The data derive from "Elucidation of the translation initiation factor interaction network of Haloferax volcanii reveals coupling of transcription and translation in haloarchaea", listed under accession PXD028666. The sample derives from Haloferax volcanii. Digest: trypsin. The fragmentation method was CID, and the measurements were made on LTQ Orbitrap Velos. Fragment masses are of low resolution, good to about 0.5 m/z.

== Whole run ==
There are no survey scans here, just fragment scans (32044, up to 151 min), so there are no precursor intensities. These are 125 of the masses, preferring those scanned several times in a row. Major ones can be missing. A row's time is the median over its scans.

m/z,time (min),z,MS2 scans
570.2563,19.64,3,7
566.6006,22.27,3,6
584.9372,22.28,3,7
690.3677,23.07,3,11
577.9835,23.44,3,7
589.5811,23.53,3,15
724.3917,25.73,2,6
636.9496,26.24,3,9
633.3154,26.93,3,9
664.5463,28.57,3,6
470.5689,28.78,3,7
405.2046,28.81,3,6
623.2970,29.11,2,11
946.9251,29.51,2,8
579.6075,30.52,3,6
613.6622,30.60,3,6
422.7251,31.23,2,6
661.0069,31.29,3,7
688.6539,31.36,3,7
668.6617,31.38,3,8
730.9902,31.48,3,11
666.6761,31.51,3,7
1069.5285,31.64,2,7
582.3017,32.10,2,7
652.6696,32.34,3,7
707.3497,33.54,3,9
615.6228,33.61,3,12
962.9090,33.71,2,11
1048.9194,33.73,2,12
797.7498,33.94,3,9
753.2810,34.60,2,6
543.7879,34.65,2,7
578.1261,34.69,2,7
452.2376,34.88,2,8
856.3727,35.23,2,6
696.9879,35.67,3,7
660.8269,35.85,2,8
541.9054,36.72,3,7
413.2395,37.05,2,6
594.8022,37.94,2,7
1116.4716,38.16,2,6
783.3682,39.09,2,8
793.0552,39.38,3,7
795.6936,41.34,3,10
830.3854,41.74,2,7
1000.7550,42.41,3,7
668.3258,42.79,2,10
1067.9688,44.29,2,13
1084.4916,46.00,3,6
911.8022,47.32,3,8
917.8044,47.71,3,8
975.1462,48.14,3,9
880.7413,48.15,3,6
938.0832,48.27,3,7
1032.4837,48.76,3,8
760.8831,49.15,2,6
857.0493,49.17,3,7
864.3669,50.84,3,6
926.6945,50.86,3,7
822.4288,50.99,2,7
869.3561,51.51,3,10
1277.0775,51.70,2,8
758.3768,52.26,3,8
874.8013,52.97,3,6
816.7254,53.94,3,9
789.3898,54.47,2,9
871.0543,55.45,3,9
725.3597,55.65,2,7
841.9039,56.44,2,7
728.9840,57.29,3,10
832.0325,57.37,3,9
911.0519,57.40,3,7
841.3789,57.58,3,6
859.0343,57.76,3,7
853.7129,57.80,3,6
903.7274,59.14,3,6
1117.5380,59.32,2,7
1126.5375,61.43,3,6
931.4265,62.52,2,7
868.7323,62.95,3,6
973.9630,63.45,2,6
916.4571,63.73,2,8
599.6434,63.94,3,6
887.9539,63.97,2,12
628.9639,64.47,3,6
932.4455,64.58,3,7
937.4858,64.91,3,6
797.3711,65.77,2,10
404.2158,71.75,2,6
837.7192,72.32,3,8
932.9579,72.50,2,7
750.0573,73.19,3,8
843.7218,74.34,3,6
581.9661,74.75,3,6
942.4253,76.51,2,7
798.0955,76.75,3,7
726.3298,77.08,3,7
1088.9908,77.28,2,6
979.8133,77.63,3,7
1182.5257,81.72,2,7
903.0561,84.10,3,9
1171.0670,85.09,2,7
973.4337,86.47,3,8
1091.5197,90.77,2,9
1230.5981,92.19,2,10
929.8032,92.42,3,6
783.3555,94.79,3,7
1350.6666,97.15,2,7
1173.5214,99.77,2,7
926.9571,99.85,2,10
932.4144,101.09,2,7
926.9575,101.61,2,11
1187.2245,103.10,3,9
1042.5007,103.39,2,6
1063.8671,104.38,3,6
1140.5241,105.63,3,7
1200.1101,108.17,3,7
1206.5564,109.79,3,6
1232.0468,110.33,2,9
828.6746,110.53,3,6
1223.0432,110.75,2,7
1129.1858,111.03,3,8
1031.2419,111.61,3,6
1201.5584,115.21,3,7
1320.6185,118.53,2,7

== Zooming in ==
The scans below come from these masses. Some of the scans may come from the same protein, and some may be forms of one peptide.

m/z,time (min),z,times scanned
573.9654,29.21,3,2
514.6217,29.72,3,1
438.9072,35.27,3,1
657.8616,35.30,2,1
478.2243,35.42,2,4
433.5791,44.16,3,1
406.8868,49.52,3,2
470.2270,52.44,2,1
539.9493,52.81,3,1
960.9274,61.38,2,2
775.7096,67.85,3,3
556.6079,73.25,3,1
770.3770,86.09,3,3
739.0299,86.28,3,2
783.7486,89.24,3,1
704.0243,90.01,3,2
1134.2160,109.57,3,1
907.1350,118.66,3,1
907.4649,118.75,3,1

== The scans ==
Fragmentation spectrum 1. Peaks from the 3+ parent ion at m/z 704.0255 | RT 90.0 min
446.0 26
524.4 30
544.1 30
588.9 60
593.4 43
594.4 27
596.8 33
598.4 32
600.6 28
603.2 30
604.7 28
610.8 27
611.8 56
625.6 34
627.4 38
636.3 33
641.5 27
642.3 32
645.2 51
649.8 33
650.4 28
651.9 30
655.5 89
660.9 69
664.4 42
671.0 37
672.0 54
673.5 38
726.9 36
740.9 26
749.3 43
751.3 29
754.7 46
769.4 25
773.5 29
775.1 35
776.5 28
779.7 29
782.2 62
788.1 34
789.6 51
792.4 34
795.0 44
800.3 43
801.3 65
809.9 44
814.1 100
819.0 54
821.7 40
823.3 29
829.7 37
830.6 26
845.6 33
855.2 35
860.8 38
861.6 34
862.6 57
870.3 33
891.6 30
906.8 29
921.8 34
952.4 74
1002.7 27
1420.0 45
Labelled peaks: -
Interpretation: not identified

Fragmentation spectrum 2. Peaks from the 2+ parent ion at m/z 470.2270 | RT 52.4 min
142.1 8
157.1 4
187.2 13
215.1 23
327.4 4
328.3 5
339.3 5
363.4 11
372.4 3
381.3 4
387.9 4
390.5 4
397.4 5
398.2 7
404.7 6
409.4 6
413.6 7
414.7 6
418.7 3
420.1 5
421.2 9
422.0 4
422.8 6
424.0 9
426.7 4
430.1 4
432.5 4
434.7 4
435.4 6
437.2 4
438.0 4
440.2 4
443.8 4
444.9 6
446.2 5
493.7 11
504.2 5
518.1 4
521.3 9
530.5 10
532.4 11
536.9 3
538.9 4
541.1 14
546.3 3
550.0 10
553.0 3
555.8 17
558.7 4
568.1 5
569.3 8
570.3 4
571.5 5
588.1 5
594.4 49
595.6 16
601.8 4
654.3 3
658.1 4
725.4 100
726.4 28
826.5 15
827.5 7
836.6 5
Labelled peaks: 725.4 = y7+, 594.4 = y6+, 726.4 = y7+ isotope, 215.1 = b2+, 826.5 = y8+, 187.2 = a2+, 363.4 = y7++, 827.5 = y8+ isotope, 409.4 = y3+, 328.3 = b3-H2O+
Interpretation: ITMGAGMMK, 0.99
Protein: DNA-directed RNA polymerase subunit beta (rpoB, C5NSD2)

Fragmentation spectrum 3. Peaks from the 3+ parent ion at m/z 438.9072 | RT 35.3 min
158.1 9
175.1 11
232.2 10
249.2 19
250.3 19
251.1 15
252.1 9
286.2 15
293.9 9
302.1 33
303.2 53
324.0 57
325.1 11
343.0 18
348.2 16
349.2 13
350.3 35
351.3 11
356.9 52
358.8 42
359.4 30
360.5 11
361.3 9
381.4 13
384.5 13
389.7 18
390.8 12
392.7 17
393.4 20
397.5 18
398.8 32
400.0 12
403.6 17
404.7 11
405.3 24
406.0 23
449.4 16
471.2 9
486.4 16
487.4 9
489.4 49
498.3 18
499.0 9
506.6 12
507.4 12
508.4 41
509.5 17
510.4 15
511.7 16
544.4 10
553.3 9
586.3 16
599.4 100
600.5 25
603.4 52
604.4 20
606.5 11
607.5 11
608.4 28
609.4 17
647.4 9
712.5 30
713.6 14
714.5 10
Labelled peaks: 599.4 = b5+, 303.2 = y3+, 603.4 = y6+, 356.9 = b6++, 489.4 = y5+, 358.8 = y7++, 302.1 = y6++, 712.5 = b6+, 600.5 = b5+ isotope, 604.4 = y6+ isotope, 486.4 = b4+, 449.4 = b8++, 286.2 = y3-NH3+, 713.6 = b6+ isotope, 607.5 = y11++, 175.1 = y1+, 232.2 = y2+
Interpretation: TREVIINADAGR, 0.99
Protein: DNA-directed RNA polymerase subunit beta (rpoB, C5NSD2)

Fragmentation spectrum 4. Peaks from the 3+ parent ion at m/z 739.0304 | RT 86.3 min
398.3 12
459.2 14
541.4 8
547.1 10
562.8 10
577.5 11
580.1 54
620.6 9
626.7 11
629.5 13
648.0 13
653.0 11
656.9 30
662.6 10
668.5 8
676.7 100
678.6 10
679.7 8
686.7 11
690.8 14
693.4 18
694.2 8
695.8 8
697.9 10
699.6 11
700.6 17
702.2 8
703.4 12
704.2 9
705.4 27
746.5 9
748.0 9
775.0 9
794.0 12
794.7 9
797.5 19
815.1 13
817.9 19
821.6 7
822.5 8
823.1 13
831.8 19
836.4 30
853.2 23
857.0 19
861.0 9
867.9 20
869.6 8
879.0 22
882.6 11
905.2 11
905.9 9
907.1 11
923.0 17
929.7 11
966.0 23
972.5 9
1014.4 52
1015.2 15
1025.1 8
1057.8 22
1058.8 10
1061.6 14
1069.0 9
Labelled peaks: 676.7 = y18+++, 580.1 = y11++, 1014.4 = y18++, 879.0 = b16++, 1057.8 = b9+ or y19++, 700.6 = y7+, 1061.6 = y10+, 459.2 = y4+, 629.5 = y6+, 794.0 = b14++, 822.5 = b15++, 668.5 = b6-H2O+
Interpretation: TSPPRFLEEPDDMAGLSPQK, 0.99
Protein: DNA-directed RNA polymerase subunit beta (rpoB, C5NSD2)

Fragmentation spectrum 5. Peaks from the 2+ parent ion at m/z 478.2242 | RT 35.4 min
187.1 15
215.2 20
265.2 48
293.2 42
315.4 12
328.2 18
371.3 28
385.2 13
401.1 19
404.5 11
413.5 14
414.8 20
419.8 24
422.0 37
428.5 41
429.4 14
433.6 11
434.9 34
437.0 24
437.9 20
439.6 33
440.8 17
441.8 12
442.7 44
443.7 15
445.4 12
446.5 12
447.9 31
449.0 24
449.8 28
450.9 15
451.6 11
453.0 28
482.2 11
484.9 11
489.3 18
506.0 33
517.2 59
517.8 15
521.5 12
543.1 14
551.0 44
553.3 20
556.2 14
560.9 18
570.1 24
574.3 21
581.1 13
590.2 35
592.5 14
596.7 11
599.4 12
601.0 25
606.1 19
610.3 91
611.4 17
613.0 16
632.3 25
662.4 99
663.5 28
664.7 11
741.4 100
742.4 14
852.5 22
Relative to scan 2, the neutral mass is about 15.99 Da heavier. The peaks in common include scan 2's b2+. Moved by the same mass, divided by the ion's charge: that scan's y6+ to 610.3, y7+ to 741.4, y7++ to 371.3.
Labelled peaks: 741.4 = y7+, 662.4 = b7+, 610.3 = y6+, 422.0 = y8++, 663.5 = b7+ isotope, 371.3 = y7++, 215.2 = b2+, 553.3 = y5+, 328.2 = b3-H2O+, 611.4 = y6+ isotope, 187.1 = a2+, 742.4 = y7+ isotope, 385.2 = b4-H2O+, 482.2 = y4+
Interpretation: ITMGAGMM[+15.9949]K, 0.55; or ITMGAGM[+15.9949]MK, 0.40
Protein: DNA-directed RNA polymerase subunit beta (rpoB, C5NSD2)

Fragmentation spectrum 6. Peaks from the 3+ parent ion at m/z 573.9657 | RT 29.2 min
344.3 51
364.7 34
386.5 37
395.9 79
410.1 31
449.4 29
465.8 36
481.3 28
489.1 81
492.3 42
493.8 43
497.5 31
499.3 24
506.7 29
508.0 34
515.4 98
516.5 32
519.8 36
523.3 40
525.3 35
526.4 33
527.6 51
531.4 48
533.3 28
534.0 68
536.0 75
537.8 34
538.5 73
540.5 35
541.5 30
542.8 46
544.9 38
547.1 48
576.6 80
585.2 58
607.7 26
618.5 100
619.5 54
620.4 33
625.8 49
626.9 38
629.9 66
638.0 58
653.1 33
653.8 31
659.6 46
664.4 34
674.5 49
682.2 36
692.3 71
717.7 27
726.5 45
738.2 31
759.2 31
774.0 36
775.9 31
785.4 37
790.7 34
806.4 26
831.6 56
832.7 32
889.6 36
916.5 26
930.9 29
Labelled peaks: 618.5 = y5+, 515.4 = b5+, 395.9 = b7++, 831.6 = y7+, 619.5 = y5+ isotope, 531.4 = y4+, 516.5 = b5+ isotope, 832.7 = y7+ isotope, 930.9 = y8+, 717.7 = y6+
Interpretation: RGDVSQM[+15.9949]VNVSVKER, 0.90
Protein: DNA-directed RNA polymerase subunit beta (rpoB, C5NSD2)

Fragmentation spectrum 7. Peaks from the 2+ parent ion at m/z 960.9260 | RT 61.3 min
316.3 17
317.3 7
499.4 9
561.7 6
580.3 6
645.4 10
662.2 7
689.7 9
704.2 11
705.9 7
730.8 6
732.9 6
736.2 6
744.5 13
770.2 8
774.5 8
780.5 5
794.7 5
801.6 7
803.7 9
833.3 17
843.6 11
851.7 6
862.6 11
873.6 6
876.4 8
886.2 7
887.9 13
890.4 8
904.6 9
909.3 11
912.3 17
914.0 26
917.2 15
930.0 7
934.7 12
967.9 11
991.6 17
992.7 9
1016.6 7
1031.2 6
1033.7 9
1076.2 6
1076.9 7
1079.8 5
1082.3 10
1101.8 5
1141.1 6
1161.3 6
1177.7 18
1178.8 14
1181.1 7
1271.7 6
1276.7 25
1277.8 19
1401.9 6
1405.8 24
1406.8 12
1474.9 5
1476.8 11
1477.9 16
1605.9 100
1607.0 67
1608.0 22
Labelled peaks: 1605.9 = b15+, 1607.0 = b15+ isotope, 1276.7 = b12+, 1405.8 = b13+, 1277.8 = b12+ isotope, 1177.7 = b11+, 316.3 = y3+, 991.6 = b9+, 1178.8 = b11+ isotope, 744.5 = y7+, 1406.8 = b13+ isotope, 1476.8 = b14+, 843.6 = y8+, 862.6 = b8+, 645.4 = y6+, 803.7 = b15++, 992.7 = b9+ isotope
Interpretation: AARFDEDGESVVEAEPAE, 0.99
Protein: Large ribosomal subunit protein eL31 (rpl31e, A0A558GAF8)

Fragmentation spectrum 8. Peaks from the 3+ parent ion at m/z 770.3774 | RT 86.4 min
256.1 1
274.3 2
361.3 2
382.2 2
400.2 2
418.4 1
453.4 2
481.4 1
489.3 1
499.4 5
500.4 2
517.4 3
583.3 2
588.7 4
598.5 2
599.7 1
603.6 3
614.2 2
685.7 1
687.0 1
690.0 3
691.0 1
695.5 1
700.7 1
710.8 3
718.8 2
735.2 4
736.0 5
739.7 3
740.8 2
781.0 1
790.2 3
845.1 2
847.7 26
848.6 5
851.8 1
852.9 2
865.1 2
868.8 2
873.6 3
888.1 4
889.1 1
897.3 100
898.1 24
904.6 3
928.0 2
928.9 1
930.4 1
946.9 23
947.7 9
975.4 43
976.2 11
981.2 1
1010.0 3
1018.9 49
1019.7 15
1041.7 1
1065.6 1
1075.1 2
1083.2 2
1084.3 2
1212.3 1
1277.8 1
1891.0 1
Labelled peaks: 897.3 = y17++, 1018.9 = y20++, 975.4 = y19++, 847.7 = y8+ or y16++, 946.9 = y18++, 499.4 = b6-H2O+, 888.1 = y17-H2O++, 873.6 = b18-H2O++, 603.6 = y6+, 790.2 = y15++, 517.4 = b6+, 904.6 = y9+, 739.7 = y14++, 690.0 = y13++, 1083.2 = y21++, 400.2 = b5-H2O+, 361.3 = b4+, 500.4 = b6-H2O+ isotope, 1277.8 = y12+
Interpretation: SGESGVVDTVTLMEGEDGSKLAK, 0.99
Protein: DNA-directed RNA polymerase subunit beta (rpoB, C5NSD2)

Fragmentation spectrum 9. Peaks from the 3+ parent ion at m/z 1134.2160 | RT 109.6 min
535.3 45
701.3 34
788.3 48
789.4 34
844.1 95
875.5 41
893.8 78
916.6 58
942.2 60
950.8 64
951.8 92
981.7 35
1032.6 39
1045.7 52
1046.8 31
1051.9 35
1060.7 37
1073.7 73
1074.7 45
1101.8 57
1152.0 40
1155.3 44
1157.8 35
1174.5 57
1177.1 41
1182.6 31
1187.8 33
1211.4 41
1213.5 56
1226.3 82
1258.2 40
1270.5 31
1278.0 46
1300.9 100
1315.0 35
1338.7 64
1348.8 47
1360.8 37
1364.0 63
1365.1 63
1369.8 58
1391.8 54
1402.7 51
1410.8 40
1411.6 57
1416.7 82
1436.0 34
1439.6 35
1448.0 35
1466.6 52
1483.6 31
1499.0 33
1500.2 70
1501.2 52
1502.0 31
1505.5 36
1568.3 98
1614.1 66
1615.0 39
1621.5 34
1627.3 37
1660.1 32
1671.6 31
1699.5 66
Labelled peaks: 844.1 = b16++, 893.8 = b17++, 1073.7 = y10+, 1500.2 = y14+, 1614.1 = y15+, 950.8 = b18++, 942.2 = y18++, 1213.5 = b23++, 1501.2 = y14+ isotope, 1402.7 = y13+, 1074.7 = y10+ isotope, 1615.0 = y15+ isotope, 1157.8 = b11+, 1436.0 = b27++, 1671.6 = y31++
Interpretation: GARGEDAYSHLDEDGLVNPETVVDENSVLLGK at M+2, 0.45; or GARGEDAYSHLDEDGLVN[+0.9840]PETVVDENSVLLGK at M+1, 0.25; or GARGEDAYSHLDEDGLVNPETVVDEN[+0.9840]SVLLGK at M+1, 0.20
Protein: DNA-directed RNA polymerase subunit beta (rpoB, C5NSD2)

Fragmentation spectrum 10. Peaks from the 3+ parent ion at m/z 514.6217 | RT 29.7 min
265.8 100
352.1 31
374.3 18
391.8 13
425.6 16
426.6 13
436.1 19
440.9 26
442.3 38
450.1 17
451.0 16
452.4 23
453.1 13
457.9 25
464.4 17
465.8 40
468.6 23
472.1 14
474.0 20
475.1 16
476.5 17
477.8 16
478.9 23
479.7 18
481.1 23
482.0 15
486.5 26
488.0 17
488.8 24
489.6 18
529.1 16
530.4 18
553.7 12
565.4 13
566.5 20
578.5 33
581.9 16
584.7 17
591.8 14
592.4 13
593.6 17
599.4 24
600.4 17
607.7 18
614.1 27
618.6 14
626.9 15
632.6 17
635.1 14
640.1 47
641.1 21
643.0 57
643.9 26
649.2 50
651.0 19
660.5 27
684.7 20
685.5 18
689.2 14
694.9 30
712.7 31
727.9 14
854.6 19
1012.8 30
Against scan 3, this peptide measures about 227.14 Da heavier. Shared peaks include scan 3's b4+, b5+ and b6+. Shifted by that mass: that scan's y3+ to 530.4 (y5+ here).
Labelled peaks: 265.8 = y5++, 643.0 = y12++, 649.2 = b12++, 640.1 = b12-H2O++, 578.5 = y11++, 712.7 = b6+, 1012.8 = b9+, 486.5 = b4+, 599.4 = b5+, 684.7 = b13++, 530.4 = y5+, 529.1 = y10++
Interpretation: TREVIINADAGRAR, 0.99
Protein: DNA-directed RNA polymerase subunit beta (rpoB, C5NSD2)

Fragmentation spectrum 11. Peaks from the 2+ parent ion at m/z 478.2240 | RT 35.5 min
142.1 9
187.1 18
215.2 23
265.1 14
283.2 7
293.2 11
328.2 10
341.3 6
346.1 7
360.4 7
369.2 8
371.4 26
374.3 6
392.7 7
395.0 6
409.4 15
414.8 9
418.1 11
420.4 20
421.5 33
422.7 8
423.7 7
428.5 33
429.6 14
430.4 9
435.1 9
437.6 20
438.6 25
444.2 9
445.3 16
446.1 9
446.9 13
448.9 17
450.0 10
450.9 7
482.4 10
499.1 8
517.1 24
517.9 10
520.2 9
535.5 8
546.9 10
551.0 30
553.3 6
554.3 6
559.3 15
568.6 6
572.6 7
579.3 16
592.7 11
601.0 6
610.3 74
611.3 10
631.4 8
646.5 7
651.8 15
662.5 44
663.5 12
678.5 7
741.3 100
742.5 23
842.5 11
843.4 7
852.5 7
Against scan 2, the neutral mass is about 15.99 Da heavier. Recurring here: that scan's b2+. Moved by the same mass, divided by the ion's charge: that scan's y6+ to 610.3, y7+ to 741.3, y7++ to 371.4, y8+ to 842.5.
Labelled peaks: 741.3 = y7+, 610.3 = y6+, 421.5 = y8++, 371.4 = y7++, 742.5 = y7+ isotope, 215.2 = b2+, 187.1 = a2+, 842.5 = y8+, 482.4 = y4+, 611.3 = y6+ isotope, 328.2 = b3-H2O+, 678.5 = b7+, 346.1 = b3+, 553.3 = y5+
Interpretation: ITMGAGM[+15.9949]MK, 0.60; or ITMGAGMM[+15.9949]K, 0.35
Protein: DNA-directed RNA polymerase subunit beta (rpoB, C5NSD2)

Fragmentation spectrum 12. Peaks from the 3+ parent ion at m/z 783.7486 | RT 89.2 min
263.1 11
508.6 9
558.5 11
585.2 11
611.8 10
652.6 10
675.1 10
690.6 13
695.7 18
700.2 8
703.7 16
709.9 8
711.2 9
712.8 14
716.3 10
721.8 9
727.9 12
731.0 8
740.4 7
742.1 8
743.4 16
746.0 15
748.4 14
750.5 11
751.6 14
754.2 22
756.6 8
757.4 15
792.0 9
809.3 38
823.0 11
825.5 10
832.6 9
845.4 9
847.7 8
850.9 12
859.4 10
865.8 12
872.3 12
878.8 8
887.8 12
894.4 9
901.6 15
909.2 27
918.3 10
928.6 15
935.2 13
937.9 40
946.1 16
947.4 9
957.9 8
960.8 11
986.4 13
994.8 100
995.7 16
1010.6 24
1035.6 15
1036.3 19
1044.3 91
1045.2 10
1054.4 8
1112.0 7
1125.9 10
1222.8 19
Labelled peaks: 994.8 = y19++, 1044.3 = y20++, 937.9 = y18++, 809.3 = y15++, 909.2 = y17++, 1010.6 = y9+, 1222.8 = y11+, 865.8 = y16++, 263.1 = b2+, 558.5 = y5+, 1125.9 = y21++ or y10+, 716.3 = b7-NH3+, 611.8 = y11++, 832.6 = b8+, 731.0 = y13++, 709.9 = b14-H2O++
Interpretation: VYVNGSLVGTHPDPNQLAAQIR, 0.99
Protein: DNA-directed RNA polymerase subunit beta (rpoB, C5NSD2)

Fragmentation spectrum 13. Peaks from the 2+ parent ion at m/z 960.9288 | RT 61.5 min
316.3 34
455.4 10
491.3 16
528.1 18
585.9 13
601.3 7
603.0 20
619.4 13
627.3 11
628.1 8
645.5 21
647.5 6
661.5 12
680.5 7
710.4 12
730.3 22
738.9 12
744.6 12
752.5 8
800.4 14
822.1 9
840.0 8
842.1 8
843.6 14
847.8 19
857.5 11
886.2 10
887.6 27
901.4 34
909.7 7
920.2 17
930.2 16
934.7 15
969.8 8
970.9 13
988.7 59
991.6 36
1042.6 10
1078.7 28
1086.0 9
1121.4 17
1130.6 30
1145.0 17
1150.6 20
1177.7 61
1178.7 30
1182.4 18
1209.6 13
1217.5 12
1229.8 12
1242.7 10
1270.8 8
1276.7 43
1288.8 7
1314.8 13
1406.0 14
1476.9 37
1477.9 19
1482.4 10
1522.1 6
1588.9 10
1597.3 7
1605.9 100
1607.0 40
Same precursor as scan 7 and at about the same time. Shared peaks include scan 7's b12+, b13+, b14+, b15+, y3+, y6+, y7+ and y8+.
Labelled peaks: 1605.9 = b15+, 1177.7 = b11+, 1276.7 = b12+, 1607.0 = b15+ isotope, 1476.9 = b14+, 991.6 = b9+, 316.3 = y3+, 1178.7 = b11+ isotope, 1078.7 = b10+, 645.5 = y6+, 1477.9 = b14+ isotope, 1406.0 = b13+, 843.6 = y8+, 744.6 = y7+, 1588.9 = b15-NH3+
Interpretation: AARFDEDGESVVEAEPAE, 0.90
Protein: Large ribosomal subunit protein eL31 (rpl31e, A0A558GAF8)

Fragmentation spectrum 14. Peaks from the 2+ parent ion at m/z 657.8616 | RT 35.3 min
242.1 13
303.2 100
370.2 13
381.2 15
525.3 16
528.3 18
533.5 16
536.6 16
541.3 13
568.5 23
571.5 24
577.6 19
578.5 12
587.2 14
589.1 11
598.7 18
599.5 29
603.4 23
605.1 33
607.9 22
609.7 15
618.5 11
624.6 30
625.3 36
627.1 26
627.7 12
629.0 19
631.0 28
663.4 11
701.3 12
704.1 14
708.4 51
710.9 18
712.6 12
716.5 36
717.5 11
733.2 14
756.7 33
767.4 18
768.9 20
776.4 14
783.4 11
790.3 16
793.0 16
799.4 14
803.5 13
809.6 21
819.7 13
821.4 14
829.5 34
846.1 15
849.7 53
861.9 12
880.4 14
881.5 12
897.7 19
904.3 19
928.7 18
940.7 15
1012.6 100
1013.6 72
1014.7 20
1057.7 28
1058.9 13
The same neutral mass as scan 3, at another charge and at about the same time. Shared peaks include that scan's b5+, b6+, y3+ and y6+.
Labelled peaks: 303.2 = y3+, 1012.6 = b9+, 1013.6 = b9+ isotope, 716.5 = y7+, 829.5 = y8+, 599.5 = b5+, 1057.7 = y10+, 571.5 = a5+, 603.4 = y6+, 897.7 = b8+, 928.7 = y9+, 370.2 = b3-NH3+, 1058.9 = y10+ isotope, 712.6 = b6+, 717.5 = y7+ isotope
Interpretation: TREVIINADAGR, 0.99
Protein: DNA-directed RNA polymerase subunit beta (rpoB, C5NSD2)

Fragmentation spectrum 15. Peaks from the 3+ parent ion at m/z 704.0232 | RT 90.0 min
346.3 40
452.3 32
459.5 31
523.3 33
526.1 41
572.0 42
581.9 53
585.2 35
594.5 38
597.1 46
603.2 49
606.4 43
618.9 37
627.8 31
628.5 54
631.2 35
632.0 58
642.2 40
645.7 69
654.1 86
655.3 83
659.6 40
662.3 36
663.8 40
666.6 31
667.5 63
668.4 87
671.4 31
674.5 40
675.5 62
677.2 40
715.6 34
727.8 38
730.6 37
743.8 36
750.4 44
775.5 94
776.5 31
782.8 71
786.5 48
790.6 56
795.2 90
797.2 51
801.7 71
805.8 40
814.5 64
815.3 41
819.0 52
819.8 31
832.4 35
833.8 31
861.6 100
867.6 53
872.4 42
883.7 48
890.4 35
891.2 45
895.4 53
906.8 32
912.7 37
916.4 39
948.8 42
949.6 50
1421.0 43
Labelled peaks: 861.6 = y8+, 654.1 = b13++, 790.6 = y14++, 819.0 = y15++, 948.8 = y18++, 659.6 = y12++, 346.3 = b3+ or y6++, 594.5 = y5+, 662.3 = b7+, 523.3 = y4+, 452.3 = y3+, 666.6 = y19+++
Interpretation: ITMGAGMMKQSLGLPAANYR, 0.95
Protein: DNA-directed RNA polymerase subunit beta (rpoB, C5NSD2)

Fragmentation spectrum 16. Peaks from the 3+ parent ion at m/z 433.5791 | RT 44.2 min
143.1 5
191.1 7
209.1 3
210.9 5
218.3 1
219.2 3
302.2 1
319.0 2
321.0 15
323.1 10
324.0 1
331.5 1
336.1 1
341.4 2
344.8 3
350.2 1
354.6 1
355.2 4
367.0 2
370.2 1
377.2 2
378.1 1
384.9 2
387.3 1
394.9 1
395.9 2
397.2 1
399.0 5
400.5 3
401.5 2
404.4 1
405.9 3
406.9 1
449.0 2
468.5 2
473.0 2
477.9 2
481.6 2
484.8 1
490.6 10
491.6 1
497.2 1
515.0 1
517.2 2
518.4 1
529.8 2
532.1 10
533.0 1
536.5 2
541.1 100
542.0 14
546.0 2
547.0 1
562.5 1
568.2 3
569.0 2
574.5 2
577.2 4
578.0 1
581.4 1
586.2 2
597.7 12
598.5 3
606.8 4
Labelled peaks: 541.1 = y9++, 490.6 = y8++, 532.1 = y9-H2O++ or b9-H2O++, 191.1 = a2+, 219.2 = b2+
Interpretation: SMTLIREHLAK, 0.99
Protein: Large ribosomal subunit protein eL31 (rpl31e, A0A558GAF8)

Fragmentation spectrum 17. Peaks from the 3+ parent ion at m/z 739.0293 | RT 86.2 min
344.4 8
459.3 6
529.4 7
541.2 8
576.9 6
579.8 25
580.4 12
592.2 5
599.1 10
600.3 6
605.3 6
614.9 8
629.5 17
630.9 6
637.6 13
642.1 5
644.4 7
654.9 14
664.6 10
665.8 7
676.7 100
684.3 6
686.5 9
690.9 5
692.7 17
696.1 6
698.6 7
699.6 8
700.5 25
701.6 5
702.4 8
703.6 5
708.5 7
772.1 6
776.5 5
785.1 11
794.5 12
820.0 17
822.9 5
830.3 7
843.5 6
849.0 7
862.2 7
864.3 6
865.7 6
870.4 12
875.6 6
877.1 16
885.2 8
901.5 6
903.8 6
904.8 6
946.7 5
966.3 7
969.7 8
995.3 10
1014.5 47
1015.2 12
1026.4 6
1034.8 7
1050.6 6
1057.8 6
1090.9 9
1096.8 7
Same precursor as scan 4 and at about the same time. Shared peaks include that scan's y4+, y6+, y7+, y11++, y18++ and y18+++.
Labelled peaks: 676.7 = y18+++, 1014.5 = y18++, 700.5 = y7+, 579.8 = y11++, 629.5 = y6+, 692.7 = b12++, 785.1 = b14-H2O++, 686.5 = b6+, 459.3 = y4+, 701.6 = y7+ isotope
Interpretation: TSPPRFLEEPDDMAGLSPQK, 0.99
Protein: DNA-directed RNA polymerase subunit beta (rpoB, C5NSD2)

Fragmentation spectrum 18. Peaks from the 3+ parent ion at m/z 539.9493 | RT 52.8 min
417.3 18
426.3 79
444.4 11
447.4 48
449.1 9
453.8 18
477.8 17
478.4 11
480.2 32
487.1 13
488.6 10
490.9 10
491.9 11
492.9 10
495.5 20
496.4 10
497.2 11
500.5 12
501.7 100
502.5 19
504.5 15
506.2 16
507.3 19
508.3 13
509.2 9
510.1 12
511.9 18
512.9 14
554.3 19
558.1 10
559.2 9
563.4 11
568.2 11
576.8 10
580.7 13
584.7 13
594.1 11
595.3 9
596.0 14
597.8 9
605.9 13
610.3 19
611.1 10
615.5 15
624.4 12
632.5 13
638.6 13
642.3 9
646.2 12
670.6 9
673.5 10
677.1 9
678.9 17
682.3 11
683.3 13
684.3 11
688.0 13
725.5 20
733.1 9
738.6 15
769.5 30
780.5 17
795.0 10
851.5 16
Labelled peaks: 501.7 = y13+++, 447.4 = y8++, 480.2 = y4+, 725.5 = b6+, 511.9 = y9++, 780.5 = y7+, 678.9 = b12++ or y12-H2O++, 688.0 = y12++
Interpretation: DQRVPELGDKFASR, 0.99
Protein: DNA-directed RNA polymerase subunit beta (rpoB, C5NSD2)

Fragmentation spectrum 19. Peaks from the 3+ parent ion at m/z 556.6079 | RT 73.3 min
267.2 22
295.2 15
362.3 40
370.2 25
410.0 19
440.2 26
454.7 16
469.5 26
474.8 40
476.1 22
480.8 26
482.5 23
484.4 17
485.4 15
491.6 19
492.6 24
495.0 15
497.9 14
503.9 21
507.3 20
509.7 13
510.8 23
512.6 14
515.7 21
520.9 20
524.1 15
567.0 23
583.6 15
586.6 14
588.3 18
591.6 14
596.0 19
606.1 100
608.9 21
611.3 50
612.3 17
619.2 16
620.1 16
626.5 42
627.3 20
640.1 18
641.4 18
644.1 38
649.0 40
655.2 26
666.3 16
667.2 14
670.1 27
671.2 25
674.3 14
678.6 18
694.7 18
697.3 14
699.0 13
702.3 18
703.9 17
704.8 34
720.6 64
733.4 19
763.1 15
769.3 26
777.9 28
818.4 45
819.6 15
Labelled peaks: 606.1 = y10++, 720.6 = y12++, 626.5 = y5+, 777.9 = y13++, 670.1 = y11++, 440.2 = y4+, 492.6 = y8++, 627.3 = y5+ isotope
Interpretation: LDTQINEDIWAHGR, 0.70
Protein: Large ribosomal subunit protein eL31 (rpl31e, A0A558GAF8), if the peptide is right

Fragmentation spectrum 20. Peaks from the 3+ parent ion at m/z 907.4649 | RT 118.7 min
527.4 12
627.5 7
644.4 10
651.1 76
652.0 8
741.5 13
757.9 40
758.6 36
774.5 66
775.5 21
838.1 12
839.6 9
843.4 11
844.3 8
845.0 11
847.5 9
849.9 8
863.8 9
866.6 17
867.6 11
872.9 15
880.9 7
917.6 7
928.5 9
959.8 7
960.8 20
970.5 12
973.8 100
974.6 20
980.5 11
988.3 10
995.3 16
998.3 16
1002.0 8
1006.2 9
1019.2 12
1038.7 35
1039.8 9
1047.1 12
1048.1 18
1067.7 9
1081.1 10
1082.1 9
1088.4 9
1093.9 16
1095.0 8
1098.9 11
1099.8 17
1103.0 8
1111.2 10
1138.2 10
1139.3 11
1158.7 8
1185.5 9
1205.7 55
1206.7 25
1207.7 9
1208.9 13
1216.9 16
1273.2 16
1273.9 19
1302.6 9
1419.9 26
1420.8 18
Labelled peaks: 973.8 = b17++, 651.1 = y11++, 774.5 = y6+, 1205.7 = b10+, 757.9 = y13++, 1038.7 = y18++, 1419.9 = b12+, 1206.7 = b10+ isotope, 775.5 = y6+ isotope, 960.8 = y8+, 1420.8 = b12+ isotope, 1099.8 = y9-NH3+, 1216.9 = y21++, 1273.2 = b22++, 995.3 = y17++, 1208.9 = b21++, 1047.1 = b18++, 644.4 = b5+, 863.8 = y22+++, 627.5 = y5+, 880.9 = b15++
Interpretation: MRVQESYPVDVDAIRADFPILER at M+1, 0.85; or MRVQ[+0.9840]ESYPVDVDAIRADFPILER, 0.05
Protein: Cysteine desulfurase (sufS, D4GYV5)

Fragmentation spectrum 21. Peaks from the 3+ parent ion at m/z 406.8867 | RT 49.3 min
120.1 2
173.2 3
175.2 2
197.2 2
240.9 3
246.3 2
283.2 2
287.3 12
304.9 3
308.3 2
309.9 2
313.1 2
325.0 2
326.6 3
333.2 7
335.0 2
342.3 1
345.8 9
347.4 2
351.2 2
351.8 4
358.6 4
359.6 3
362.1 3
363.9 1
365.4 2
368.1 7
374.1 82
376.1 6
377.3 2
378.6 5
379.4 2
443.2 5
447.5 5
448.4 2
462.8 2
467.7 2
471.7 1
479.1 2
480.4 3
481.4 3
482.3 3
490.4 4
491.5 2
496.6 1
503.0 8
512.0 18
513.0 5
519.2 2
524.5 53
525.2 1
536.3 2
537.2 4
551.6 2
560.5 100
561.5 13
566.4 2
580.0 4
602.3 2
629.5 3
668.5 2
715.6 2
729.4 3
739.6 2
Against scan 18, the neutral mass is about 399.19 Da lighter. Shared peaks include scan 18's y4+, y8++ and y9++.
Labelled peaks: 560.5 = y10++, 374.1 = y10+++, 512.0 = y9++, 333.2 = y3+, 447.5 = y8++, 304.9 = y5++, 480.4 = y4+
Interpretation: VPELGDKFASR, 0.99
Protein: DNA-directed RNA polymerase subunit beta (rpoB, C5NSD2)

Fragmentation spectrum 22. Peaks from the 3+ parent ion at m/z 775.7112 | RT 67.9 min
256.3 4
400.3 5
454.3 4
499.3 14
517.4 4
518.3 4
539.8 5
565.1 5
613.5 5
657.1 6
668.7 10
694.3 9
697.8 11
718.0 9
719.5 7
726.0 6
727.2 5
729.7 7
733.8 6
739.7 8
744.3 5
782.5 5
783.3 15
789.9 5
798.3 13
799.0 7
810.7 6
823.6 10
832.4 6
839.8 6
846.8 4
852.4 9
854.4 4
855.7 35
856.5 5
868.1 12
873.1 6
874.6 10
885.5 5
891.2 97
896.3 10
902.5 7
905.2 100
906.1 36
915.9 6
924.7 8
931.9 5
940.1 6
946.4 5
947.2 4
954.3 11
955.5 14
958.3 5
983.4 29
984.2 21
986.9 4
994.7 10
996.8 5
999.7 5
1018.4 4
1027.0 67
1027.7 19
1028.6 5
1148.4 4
Against scan 8, this peptide measures about 16.00 Da heavier. Moved by the same mass, divided by the ion's charge: that scan's y13++ to 697.8, y15++ to 798.3, y17++ to 905.2, y19++ to 983.4, y20++ to 1027.0.
Labelled peaks: 905.2 = y17++, 1027.0 = y20++, 855.7 = y16++, 983.4 = y19++, 499.3 = b6-H2O+, 798.3 = y15++, 697.8 = y13++, 954.3 = y18++, 739.7 = b15++, 832.4 = b9+
Interpretation: SGESGVVDTVTLM[+15.9949]EGEDGSKLAK, 0.90
Protein: DNA-directed RNA polymerase subunit beta (rpoB, C5NSD2)

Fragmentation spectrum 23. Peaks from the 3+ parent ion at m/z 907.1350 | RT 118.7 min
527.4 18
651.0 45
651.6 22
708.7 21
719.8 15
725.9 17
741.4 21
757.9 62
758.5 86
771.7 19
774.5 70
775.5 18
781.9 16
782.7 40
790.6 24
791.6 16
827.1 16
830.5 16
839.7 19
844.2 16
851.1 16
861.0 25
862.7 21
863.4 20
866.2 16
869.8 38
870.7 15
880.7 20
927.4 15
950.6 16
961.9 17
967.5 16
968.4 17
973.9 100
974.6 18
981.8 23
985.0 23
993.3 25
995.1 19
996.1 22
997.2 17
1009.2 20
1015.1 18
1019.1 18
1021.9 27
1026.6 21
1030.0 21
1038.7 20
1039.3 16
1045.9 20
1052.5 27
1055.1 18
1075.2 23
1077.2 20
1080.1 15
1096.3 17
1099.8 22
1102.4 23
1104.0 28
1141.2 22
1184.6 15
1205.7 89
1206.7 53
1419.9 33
Labelled peaks: 973.9 = b17++, 1205.7 = b10+, 774.5 = y6+, 757.9 = y13++, 1206.7 = b10+ isotope, 651.0 = y11++, 1419.9 = b12+, 708.7 = y12++, 880.7 = b15++, 995.1 = y17++, 974.6 = b8-NH3+, 775.5 = y6+ isotope
Interpretation: MRVQESYPVDVDAIRADFPILER, 0.90
Protein: Cysteine desulfurase (sufS, D4GYV5)

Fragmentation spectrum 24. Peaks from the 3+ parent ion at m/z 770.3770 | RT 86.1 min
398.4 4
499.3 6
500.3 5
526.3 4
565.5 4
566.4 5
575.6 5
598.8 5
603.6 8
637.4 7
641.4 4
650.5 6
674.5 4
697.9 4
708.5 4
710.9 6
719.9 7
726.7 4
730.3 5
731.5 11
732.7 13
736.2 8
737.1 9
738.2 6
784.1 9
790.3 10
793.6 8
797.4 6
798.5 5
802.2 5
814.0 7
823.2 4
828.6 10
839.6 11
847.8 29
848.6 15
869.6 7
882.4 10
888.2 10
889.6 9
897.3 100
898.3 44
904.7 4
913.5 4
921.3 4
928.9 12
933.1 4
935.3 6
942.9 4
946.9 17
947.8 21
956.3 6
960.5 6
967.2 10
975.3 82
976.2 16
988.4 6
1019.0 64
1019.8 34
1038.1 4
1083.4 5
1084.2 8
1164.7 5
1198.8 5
Same precursor as scan 8 and at about the same time. The peaks in common include scan 8's y15++, y17++, y18++, y19++ and y20++.
Labelled peaks: 897.3 = y17++, 975.3 = y19++, 1019.0 = y20++, 847.8 = y16++, 946.9 = y18++, 731.5 = b8+, 882.4 = b18++, 790.3 = y15++, 888.2 = y17-H2O++, 1164.7 = y11+
Interpretation: SGESGVVDTVTLMEGEDGSKLAK, 0.90
Protein: DNA-directed RNA polymerase subunit beta (rpoB, C5NSD2)

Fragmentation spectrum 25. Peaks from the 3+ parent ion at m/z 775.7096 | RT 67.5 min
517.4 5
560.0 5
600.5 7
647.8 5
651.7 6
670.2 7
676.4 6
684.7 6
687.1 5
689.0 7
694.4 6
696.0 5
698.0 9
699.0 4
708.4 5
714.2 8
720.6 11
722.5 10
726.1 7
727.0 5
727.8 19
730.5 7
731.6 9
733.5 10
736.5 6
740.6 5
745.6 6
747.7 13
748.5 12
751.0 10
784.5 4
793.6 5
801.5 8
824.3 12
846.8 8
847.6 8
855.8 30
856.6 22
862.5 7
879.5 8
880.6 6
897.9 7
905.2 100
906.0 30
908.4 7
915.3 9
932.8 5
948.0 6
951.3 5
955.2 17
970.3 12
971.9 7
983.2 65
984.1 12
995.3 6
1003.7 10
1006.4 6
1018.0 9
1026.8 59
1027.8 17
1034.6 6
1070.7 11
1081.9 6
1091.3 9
The same precursor as scan 22 and at about the same time. Shared peaks include scan 22's y13++, y16++, y17++, y19++ and y20++.
Labelled peaks: 905.2 = y17++, 983.2 = y19++, 1026.8 = y20++, 855.8 = y16++, 727.8 = y21+++, 747.7 = y14++, 698.0 = y13++, 1091.3 = y21++, 847.6 = y8+
Interpretation: SGESGVVDTVTLM[+15.9949]EGEDGSKLAK, 0.90
Protein: DNA-directed RNA polymerase subunit beta (rpoB, C5NSD2)

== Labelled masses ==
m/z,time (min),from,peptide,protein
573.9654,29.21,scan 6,RGDVSQM[+15.9949]VNVSVKER,rpoB
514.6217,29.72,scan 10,TREVIINADAGRAR,rpoB
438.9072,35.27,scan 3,TREVIINADAGR,rpoB
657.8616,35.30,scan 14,TREVIINADAGR,rpoB
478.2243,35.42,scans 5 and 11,ITMGAGM[+15.9949]MK (site uncertain),rpoB
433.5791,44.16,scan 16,SMTLIREHLAK,rpl31e
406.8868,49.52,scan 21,VPELGDKFASR,rpoB
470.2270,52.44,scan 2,ITMGAGMMK,rpoB
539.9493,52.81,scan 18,DQRVPELGDKFASR,rpoB
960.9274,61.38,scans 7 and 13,AARFDEDGESVVEAEPAE,rpl31e
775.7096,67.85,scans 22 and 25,SGESGVVDTVTLM[+15.9949]EGEDGSKLAK,rpoB
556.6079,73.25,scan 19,LDTQINEDIWAHGR (uncertain),"rpl31e, if the peptide is right"
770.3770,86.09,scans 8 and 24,SGESGVVDTVTLMEGEDGSKLAK,rpoB
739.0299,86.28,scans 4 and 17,TSPPRFLEEPDDMAGLSPQK,rpoB
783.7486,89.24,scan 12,VYVNGSLVGTHPDPNQLAAQIR,rpoB
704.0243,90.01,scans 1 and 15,ITMGAGMMKQSLGLPAANYR,rpoB
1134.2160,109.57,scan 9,GARGEDAYSHLDEDGLVNPETVVDENSVLLGK at M+2 (uncertain),rpoB
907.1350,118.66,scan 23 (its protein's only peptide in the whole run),MRVQESYPVDVDAIRADFPILER,sufS (rests on one peptide)
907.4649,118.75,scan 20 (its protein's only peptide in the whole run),MRVQESYPVDVDAIRADFPILER at M+1,sufS (rests on one peptide)

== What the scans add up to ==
- Scans 2, 3, 4, 5, 6, 8, 9, 10, 11, 12, 14, 15, 17, 18, 21, 22, 24 and 25: 11 peptides of DNA-directed RNA polymerase subunit beta (rpoB, C5NSD2). These scans cover residues 10-31, 36-64, 154-173, 270-321, 331-353 and 358-371 of its 609 residues.
- Scans 7, 13 and 16: 2 peptides of Large ribosomal subunit protein eL31 (rpl31e, A0A558GAF8). These scans cover residues 30-40 and 75-92 of its 92 residues. Scan 19 may belong here too.